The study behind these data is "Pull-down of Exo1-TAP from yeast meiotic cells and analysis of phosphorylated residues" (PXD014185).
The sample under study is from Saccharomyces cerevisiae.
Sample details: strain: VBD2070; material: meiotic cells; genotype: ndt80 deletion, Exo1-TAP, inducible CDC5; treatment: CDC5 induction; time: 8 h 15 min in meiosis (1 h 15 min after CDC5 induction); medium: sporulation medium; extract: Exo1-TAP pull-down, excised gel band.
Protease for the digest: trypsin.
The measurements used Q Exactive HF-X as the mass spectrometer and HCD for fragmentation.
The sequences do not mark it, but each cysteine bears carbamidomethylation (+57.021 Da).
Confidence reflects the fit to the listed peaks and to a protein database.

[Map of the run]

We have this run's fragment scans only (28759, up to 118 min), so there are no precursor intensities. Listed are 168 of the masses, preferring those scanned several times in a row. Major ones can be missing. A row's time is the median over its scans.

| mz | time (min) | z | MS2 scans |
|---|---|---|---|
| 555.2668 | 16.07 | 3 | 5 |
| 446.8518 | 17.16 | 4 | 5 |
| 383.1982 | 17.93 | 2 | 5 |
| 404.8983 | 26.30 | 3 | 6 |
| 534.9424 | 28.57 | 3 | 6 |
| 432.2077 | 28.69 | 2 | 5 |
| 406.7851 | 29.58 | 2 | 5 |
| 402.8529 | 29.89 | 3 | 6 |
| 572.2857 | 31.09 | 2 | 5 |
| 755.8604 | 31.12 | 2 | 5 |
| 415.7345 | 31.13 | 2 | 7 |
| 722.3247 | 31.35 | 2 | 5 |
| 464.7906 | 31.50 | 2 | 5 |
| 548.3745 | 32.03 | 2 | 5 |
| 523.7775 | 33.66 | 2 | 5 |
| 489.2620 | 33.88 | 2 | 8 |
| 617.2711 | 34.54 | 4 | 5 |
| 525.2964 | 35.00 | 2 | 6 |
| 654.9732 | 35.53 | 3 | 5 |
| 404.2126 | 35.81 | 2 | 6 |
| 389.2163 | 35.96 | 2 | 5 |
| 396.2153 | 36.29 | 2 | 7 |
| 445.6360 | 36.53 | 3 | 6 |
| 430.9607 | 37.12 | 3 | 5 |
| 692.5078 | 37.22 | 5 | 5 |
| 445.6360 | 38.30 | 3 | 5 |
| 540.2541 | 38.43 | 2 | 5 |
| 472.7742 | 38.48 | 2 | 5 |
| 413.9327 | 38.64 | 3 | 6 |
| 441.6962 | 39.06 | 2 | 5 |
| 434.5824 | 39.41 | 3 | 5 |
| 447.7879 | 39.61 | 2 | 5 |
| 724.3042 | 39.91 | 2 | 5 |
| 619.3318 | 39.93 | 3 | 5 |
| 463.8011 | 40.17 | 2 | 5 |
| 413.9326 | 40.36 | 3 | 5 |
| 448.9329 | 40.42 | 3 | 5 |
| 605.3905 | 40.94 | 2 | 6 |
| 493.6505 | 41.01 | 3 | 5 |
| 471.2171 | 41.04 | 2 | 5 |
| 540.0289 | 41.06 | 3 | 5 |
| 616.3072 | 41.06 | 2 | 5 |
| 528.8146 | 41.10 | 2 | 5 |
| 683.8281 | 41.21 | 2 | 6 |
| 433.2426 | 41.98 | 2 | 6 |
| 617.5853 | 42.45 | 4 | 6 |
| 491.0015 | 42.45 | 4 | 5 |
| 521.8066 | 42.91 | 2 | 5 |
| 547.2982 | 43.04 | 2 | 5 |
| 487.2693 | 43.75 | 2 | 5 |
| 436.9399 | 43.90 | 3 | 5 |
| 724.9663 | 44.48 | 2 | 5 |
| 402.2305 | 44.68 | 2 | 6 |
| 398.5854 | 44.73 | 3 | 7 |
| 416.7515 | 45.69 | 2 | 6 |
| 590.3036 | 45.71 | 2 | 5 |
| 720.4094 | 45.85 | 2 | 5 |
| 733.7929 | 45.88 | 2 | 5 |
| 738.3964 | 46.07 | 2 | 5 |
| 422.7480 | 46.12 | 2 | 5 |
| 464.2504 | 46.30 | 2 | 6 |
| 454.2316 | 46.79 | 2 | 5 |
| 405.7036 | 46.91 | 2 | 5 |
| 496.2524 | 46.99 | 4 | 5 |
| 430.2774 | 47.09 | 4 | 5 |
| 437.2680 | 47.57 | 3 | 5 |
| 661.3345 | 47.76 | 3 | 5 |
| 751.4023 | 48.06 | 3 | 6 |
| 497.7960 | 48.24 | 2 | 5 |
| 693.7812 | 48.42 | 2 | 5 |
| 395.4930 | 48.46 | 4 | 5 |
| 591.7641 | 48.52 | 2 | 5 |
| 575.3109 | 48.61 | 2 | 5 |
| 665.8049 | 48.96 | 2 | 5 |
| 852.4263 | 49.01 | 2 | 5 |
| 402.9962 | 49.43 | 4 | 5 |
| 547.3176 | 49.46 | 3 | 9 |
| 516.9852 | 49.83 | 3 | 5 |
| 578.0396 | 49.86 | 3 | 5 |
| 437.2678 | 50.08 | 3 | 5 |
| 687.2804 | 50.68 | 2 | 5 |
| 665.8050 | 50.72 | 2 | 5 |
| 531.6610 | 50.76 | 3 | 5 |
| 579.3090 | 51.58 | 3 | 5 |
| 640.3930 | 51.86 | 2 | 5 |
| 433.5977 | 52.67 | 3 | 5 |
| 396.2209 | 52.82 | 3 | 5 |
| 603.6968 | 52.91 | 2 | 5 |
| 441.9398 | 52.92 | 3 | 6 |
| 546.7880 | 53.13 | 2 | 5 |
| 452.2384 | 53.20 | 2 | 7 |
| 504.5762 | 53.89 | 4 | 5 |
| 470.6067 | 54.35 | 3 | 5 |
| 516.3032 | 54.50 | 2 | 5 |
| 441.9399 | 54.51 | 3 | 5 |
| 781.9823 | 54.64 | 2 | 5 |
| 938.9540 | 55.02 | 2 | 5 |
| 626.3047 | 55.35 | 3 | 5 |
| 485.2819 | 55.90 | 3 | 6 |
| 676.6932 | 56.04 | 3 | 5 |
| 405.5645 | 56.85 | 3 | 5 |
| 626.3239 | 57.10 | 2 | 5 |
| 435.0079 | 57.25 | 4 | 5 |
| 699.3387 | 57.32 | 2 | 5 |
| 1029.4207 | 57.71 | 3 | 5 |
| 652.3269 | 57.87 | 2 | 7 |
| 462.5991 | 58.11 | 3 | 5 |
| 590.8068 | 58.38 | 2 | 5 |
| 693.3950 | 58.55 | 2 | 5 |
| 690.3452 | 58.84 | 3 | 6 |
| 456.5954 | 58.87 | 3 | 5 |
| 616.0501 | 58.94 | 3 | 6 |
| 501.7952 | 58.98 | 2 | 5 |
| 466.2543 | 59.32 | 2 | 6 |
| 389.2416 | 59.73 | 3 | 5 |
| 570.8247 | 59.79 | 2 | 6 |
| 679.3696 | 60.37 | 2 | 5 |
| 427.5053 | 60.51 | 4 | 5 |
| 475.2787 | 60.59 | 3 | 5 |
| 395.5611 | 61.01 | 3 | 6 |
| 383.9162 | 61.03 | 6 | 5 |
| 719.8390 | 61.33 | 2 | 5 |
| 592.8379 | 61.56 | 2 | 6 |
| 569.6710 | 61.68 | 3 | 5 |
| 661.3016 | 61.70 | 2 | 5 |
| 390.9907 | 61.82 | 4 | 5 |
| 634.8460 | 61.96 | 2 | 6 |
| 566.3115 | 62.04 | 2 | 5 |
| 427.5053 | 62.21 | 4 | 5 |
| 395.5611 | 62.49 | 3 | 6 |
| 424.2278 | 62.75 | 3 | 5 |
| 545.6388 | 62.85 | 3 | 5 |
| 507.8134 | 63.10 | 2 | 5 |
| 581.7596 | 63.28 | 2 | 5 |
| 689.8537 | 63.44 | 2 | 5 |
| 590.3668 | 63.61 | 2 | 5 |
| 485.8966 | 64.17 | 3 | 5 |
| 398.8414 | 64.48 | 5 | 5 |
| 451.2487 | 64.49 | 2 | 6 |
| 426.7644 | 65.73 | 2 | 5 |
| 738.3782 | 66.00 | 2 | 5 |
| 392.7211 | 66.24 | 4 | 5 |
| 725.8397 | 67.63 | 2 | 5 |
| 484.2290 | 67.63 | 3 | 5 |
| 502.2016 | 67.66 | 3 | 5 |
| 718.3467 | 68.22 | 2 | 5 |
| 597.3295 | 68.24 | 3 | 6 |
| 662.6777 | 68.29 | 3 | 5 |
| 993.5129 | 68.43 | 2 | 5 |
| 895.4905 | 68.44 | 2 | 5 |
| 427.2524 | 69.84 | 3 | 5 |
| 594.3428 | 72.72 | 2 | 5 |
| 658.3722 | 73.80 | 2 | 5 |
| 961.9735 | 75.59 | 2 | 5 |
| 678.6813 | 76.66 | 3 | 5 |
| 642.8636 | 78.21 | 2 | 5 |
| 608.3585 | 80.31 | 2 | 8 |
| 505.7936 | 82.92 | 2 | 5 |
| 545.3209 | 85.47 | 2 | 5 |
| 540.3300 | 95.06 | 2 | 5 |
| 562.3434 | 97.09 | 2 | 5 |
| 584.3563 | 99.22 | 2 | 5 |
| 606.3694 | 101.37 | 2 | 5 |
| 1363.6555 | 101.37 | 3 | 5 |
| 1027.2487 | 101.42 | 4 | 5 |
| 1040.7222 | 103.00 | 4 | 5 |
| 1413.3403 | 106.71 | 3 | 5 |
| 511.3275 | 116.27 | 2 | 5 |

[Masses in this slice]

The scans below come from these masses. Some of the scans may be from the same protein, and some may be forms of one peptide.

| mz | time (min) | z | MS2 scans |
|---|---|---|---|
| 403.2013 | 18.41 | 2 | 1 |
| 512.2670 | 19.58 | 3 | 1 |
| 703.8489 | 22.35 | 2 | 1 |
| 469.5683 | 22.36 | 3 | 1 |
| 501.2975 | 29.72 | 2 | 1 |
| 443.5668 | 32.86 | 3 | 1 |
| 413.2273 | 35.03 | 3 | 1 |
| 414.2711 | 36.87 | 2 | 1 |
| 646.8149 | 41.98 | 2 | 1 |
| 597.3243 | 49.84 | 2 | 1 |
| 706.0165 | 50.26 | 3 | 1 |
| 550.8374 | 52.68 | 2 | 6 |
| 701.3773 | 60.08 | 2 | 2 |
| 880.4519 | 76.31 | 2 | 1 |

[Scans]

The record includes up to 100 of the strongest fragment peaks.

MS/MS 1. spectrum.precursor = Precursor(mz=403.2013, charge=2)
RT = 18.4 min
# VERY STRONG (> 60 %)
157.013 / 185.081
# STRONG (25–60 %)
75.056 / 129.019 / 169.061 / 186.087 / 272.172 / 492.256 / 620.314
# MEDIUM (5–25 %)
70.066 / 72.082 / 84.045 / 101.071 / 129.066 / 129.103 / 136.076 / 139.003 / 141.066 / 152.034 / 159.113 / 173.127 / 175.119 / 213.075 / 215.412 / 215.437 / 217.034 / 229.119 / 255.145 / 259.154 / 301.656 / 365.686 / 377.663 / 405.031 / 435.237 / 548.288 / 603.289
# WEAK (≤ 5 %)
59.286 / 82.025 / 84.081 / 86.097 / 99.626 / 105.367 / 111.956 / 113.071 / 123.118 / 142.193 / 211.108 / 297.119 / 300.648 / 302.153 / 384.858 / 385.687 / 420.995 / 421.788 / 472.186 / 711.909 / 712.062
Proposed sequence: GQQGYPR, very likely, 90%
Fragment annotation:
immonium P 70.07
immonium Q-17 84.05
immonium Q 101.07
immonium Y 136.08
b2-17 169.06
y1 175.12
b2 186.09
y2-17 255.15
y2 272.17
b3-17 297.12
y3 435.24
y4 492.26
y5-17 603.29
y5 620.31

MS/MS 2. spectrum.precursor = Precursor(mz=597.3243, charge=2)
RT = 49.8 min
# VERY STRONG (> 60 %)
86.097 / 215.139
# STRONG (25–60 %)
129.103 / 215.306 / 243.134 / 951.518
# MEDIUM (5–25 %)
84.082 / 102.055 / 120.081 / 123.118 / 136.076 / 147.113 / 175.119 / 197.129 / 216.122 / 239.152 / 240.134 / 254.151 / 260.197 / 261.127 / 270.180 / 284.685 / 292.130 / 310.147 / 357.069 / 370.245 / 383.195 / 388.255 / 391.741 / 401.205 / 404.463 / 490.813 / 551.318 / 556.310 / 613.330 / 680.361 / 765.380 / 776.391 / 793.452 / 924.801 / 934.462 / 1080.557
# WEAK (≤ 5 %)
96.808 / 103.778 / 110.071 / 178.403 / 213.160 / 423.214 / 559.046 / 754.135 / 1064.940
Proposed sequence: LEGTIEYQKL, near certain, 99%
Fragment annotation:
immonium K-17 84.08
immonium L/I 86.10
immonium E 102.06
immonium Y 136.08
a2 215.14
b2 243.13
y2 260.20
YQ internal 292.13
y3-18 370.25
b4-18 383.20
y3 388.26
b4 401.21
y4 551.32
y5 680.36
y6 793.45
b8 934.46
y8 951.52
y9 1080.56

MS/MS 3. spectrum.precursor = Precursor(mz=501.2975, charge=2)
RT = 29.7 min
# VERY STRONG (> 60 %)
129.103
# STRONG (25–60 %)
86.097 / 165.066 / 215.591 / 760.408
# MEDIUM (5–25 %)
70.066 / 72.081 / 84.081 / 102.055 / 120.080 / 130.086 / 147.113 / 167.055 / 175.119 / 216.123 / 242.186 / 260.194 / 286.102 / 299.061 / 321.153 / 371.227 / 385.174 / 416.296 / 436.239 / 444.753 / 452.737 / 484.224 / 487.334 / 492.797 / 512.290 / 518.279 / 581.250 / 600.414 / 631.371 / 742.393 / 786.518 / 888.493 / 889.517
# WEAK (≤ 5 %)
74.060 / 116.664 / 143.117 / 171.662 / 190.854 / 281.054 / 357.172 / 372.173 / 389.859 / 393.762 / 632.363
Proposed sequence: IKELEEIK, near certain, 99%
Fragment annotation:
immonium K-17 84.08
immonium L/I 86.10
immonium E 102.06
y1-18 129.10
y1-17 130.09
y1 147.11
b2 242.19
y2 260.19
b3 371.23
ELE internal 372.17
y7-17^2 436.24
y7^2 444.75
y4 518.28
y5 631.37
b6 742.39
y6 760.41
y7 888.49

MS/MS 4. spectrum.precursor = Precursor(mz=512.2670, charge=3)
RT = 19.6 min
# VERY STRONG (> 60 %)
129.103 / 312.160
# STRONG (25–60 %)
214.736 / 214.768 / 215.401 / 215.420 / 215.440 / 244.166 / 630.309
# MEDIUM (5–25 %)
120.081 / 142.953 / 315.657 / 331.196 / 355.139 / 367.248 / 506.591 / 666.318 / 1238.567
Proposed sequence: KGTQNFTKPSDSPK, toss-up, 60%
Fragment annotation:
immonium F 120.08
y1-18 129.10
y2 244.17
y6^2 315.66
y3 331.20
precursor-17^3 506.59
y6 630.31

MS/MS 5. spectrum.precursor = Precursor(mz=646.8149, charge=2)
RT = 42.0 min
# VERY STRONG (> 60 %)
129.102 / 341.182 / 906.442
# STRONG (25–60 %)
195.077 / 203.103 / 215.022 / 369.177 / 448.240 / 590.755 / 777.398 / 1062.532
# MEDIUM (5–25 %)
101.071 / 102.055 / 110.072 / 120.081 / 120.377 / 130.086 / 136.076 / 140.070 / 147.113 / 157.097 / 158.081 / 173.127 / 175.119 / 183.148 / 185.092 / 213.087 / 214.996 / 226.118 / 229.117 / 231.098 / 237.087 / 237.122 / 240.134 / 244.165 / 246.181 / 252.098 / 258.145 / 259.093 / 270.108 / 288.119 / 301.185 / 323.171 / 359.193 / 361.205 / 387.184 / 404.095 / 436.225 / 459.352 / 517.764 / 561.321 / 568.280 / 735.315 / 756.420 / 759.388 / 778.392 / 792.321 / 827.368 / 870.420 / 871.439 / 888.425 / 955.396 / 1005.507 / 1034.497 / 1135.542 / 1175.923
Proposed sequence: ETGVEESLSDVK, near certain, 99%
Fragment annotation:
a1 102.06
y1-18 129.10
y1-17 130.09
y1 147.11
GV internal 157.10
a2 203.10
b2-18 213.09
VE internal 229.12
b2 231.10
TGV-18 internal 240.13
y2 246.18
TGV internal 258.15
EE internal 259.09
b3-18 270.11
b3 288.12
a4 359.19
y3 361.21
b4-18 369.18
b4 387.18
y4 448.24
y5 561.32
y7-18 759.39
y7 777.40
y8-18 888.43
y8 906.44
y9 1005.51
y10 1062.53

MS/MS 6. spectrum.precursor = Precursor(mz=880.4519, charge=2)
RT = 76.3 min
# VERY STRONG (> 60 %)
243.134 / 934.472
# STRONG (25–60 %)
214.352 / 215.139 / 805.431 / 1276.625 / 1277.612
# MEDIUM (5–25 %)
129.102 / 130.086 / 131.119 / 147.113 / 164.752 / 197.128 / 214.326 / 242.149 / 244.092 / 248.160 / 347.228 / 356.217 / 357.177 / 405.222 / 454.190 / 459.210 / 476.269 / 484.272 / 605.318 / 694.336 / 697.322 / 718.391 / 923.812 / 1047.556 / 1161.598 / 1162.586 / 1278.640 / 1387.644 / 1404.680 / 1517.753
Proposed sequence: LELQDNLESLEEVTK, near certain, 99%
Fragment annotation:
y1-18 129.10
y1-17 130.09
y1 147.11
a2 215.14
LQ internal 242.15
b2 243.13
QD internal 244.09
y2 248.16
y3 347.23
b3 356.22
LQD internal 357.18
ESLE internal 459.21
y4 476.27
b4 484.27
y5 605.32
y12-17^2 694.34
y6 718.39
y7 805.43
y8 934.47
y9 1047.56
y10 1161.60
y11 1276.63
y12-17 1387.64
y12 1404.68
y13 1517.75

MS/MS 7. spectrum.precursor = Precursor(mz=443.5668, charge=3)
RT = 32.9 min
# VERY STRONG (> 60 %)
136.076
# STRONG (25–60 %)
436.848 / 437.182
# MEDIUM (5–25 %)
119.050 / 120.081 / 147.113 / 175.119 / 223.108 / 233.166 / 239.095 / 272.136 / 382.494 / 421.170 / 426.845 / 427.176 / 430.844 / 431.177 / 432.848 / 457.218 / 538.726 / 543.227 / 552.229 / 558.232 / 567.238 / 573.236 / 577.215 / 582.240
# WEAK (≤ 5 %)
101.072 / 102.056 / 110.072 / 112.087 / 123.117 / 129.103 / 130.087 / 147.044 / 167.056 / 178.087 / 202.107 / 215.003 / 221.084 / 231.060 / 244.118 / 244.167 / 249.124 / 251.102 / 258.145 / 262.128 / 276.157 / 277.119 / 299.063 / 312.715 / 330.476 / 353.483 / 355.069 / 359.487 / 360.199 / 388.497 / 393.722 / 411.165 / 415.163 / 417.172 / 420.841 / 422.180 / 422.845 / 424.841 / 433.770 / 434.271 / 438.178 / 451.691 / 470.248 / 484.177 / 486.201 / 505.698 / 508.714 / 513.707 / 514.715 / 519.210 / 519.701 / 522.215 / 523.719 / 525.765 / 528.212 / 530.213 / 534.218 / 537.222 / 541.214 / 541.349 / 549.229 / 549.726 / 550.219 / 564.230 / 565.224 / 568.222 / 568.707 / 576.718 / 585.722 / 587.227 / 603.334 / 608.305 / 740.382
Proposed sequence: LFEAQHEVVEK, very likely, 90%
Fragment annotation:
immonium Q 101.07
immonium E 102.06
immonium H 110.07
immonium F 120.08
y1-18 129.10
y1-17 130.09
y1 147.11
a2 233.17
y2-18 258.15
y2 276.16
y8^2 470.25
y9-18^2 525.77
y5 603.33
y10^2 608.31

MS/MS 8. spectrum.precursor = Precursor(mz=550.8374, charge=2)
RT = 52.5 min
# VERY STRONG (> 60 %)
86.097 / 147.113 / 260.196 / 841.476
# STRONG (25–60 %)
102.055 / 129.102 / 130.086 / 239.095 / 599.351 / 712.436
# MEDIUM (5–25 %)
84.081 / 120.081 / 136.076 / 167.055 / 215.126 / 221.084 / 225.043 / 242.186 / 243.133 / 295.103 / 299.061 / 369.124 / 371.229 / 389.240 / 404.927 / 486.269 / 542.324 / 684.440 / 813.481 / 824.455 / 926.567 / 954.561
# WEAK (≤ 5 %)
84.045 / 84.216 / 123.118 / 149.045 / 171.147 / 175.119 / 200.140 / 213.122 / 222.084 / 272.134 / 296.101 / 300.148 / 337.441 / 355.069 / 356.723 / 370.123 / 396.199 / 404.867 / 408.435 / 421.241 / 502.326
Proposed sequence: EIKIDNKLK, very likely, 90%
Fragment annotation:
immonium E-18 84.05
immonium K-17 84.08
immonium L/I 86.10
a1 102.06
y1-18 129.10
y1-17 130.09
y1 147.11
y2-18 242.19
b2 243.13
y2 260.20
y6-18^2 356.72
b3 371.23
b7^2 421.24
precursor-17^2 542.32
y6-18 712.44
a7 813.48
b7-17 824.46
b7 841.48
a8 926.57
b8 954.56

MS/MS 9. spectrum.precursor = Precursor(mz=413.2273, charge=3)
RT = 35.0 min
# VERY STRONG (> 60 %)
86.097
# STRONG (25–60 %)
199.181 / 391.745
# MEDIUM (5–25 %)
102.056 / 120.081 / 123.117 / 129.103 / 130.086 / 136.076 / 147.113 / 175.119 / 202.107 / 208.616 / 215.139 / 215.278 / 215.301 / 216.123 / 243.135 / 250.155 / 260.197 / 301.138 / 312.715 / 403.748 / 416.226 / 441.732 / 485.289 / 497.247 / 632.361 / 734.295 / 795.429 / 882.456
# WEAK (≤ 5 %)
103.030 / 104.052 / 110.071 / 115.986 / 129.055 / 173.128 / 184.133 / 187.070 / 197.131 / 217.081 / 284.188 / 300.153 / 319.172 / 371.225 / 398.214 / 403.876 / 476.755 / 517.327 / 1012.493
Proposed sequence: LIESYDKELK, very likely, 95%
Fragment annotation:
immonium L/I 86.10
immonium E 102.06
y1-18 129.10
y1-17 130.09
immonium Y 136.08
y1 147.11
a2 199.18
IE-28 internal 215.14
ES internal 217.08
IE internal 243.14
y2 260.20
y3-18 371.23
y6^2 398.21
y7^2 441.73
y8-18^2 497.25
y5 632.36
y6 795.43
y7 882.46

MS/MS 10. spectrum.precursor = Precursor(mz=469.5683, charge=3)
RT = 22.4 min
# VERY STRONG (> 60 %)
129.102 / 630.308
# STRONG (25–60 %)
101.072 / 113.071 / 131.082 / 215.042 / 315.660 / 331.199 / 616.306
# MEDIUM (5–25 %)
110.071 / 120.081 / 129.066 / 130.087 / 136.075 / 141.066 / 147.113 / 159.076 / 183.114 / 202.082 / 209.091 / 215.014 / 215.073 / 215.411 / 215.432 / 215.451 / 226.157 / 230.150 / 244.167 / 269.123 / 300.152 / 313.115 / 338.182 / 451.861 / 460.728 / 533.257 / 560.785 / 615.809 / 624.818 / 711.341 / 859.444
Proposed sequence: GTQNFTKPSDSPK, near certain, 99%
Fragment annotation:
immonium Q 101.07
immonium F 120.08
y1-18 129.10
y1-17 130.09
a2 131.08
b2-18 141.07
y1 147.11
b2 159.08
y2-18 226.16
TK internal 230.15
y2 244.17
b3-18 269.12
y6^2 315.66
y3 331.20
y5 533.26
y10^2 560.79
y11-18^2 615.81
y11-17^2 616.31
y11^2 624.82
y6 630.31
y8 859.44

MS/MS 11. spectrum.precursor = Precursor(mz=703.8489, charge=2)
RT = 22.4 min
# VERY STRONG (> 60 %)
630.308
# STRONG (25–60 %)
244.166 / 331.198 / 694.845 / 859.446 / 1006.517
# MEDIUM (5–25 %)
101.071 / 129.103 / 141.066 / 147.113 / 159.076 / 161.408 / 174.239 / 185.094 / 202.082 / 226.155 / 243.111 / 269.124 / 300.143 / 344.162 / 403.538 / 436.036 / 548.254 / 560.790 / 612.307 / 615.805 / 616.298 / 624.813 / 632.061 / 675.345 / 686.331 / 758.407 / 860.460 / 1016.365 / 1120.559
The same neutral mass as scan 10, at another charge and at about the same time. Shared peaks include that scan's b2, y1, y2, y3, y6, y8, y10^2 and y11^2.
Proposed sequence: GTQNFTKPSDSPK, near certain, 99%
Fragment annotation:
immonium Q 101.07
y1-18 129.10
b2-18 141.07
y1 147.11
b2 159.08
PS internal 185.09
y2-18 226.16
QN internal 243.11
y2 244.17
b3-18 269.12
y3 331.20
b5 548.25
y10^2 560.79
y6-18 612.31
y11-18^2 615.81
y11-17^2 616.30
y11^2 624.81
y6 630.31
y12^2 675.35
precursor-18^2 694.85
y7 758.41
y8 859.45
y9 1006.52
y10 1120.56

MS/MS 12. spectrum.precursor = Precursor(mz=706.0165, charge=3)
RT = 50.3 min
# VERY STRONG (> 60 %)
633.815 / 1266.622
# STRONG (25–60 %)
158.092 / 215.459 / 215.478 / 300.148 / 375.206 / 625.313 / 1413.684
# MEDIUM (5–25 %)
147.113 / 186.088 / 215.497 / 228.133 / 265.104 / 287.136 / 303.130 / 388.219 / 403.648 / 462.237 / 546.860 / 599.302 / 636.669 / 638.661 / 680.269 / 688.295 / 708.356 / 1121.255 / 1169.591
Proposed sequence: NATTSNLFPNNSAAIHSPMK selected as M+1, very likely, 90%
Fragment annotation:
y1 147.11
a2 158.09
b2 186.09
NL internal 228.13
b3 287.14
y5^2 300.15
TSN internal 303.13
y3 375.21
y4 462.24
y5 599.30
y12-17^2 625.31
y12^2 633.82
y11 1169.59
y12 1266.62
y13 1413.68

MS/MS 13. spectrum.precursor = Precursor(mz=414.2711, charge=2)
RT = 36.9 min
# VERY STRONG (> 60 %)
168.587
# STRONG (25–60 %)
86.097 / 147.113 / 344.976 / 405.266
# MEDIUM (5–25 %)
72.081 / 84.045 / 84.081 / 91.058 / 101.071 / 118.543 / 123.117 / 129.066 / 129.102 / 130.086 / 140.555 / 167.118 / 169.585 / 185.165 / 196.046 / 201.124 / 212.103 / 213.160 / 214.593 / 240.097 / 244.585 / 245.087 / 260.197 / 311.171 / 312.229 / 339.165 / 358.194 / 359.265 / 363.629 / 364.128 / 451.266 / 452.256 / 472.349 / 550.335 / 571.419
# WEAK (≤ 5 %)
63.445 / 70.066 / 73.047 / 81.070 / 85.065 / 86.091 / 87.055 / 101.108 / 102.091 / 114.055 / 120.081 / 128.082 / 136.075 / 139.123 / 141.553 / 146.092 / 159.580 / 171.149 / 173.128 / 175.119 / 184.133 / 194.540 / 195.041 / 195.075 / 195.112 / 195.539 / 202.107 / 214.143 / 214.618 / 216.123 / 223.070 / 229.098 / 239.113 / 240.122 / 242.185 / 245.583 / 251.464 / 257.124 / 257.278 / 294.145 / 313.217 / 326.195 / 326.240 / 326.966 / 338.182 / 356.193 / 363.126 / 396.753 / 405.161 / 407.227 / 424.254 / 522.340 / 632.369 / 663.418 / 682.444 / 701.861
Proposed sequence: QQVIVLK, near certain, 99%
Fragment annotation:
immonium V 72.08
immonium Q-17 84.05
immonium K-17 84.08
immonium L/I 86.10
a1 101.07
immonium K 101.11
y1-18 129.10
y1-17 130.09
y1 147.11
b2-18 239.11
b2-17 240.10
y2-18 242.19
b2 257.12
y2 260.20
VIV internal 312.23
b3-18 338.18
b3-17 339.17
b3 356.19
y3 359.27
precursor-18^2 405.27
b4-18 451.27
y4 472.35
b5-18 550.34
y5 571.42
b6-18 663.42
y6-17 682.44

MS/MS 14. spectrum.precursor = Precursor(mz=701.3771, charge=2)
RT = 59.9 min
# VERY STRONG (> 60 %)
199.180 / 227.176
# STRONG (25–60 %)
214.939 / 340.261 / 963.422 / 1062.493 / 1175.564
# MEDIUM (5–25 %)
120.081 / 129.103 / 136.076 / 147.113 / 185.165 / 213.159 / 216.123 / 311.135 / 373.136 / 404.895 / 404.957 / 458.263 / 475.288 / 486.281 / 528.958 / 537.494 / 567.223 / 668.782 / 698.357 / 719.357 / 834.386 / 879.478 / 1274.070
Proposed sequence: LLLVEDEDQSLK, near certain, 99%
Fragment annotation:
y1-18 129.10
y1 147.11
LV-28 internal 185.17
a2 199.18
LV internal 213.16
b2 227.18
b3 340.26
EDQ internal 373.14
y4-17 458.26
y4 475.29
y6 719.36
y7 834.39
y8 963.42
y9 1062.49
y10 1175.56

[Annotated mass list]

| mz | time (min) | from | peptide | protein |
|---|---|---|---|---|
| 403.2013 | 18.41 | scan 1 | GQQGYPR | HSP42 |
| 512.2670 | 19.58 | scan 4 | KGTQNFTKPSDSPK (uncertain) | ZIP1, if the peptide is right |
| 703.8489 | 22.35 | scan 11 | GTQNFTKPSDSPK | ZIP1 |
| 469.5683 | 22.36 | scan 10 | GTQNFTKPSDSPK | ZIP1 |
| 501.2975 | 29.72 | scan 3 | IKELEEIK | ZIP1 |
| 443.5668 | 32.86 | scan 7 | LFEAQHEVVEK | PEP5 |
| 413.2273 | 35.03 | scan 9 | LIESYDKELK | PEP5 |
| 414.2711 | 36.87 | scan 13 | QQVIVLK | ZIP1 |
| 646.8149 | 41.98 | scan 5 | ETGVEESLSDVK | ZIP1 |
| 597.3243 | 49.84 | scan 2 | LEGTIEYQKL | RPT4 |
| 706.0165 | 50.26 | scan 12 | NATTSNLFPNNSAAIHSPMK selected as M+1 | ZIP1 |
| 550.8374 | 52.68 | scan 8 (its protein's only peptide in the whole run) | EIKIDNKLK | NUG1 (rests on one peptide) |
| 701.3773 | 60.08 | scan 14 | LLLVEDEDQSLK | ZIP1 |
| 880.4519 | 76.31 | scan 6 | LELQDNLESLEEVTK | ZIP1 |

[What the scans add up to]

- Scans 3, 5, 6, 10, 11, 12, 13 and 14: 7 peptides of Synaptonemal complex protein ZIP1 (ZIP1, P31111). These scans cover residues 672-683, 687-693, 704-718, 735-742, 753-765, 767-786 and 856-867 of its 875 residues. Scan 4 may belong here too.
- Scans 7 and 9: 2 peptides of E3 ubiquitin-protein ligase PEP5 (PEP5, P12868). These scans cover residues 894-903 and 982-992 of its 1029 residues.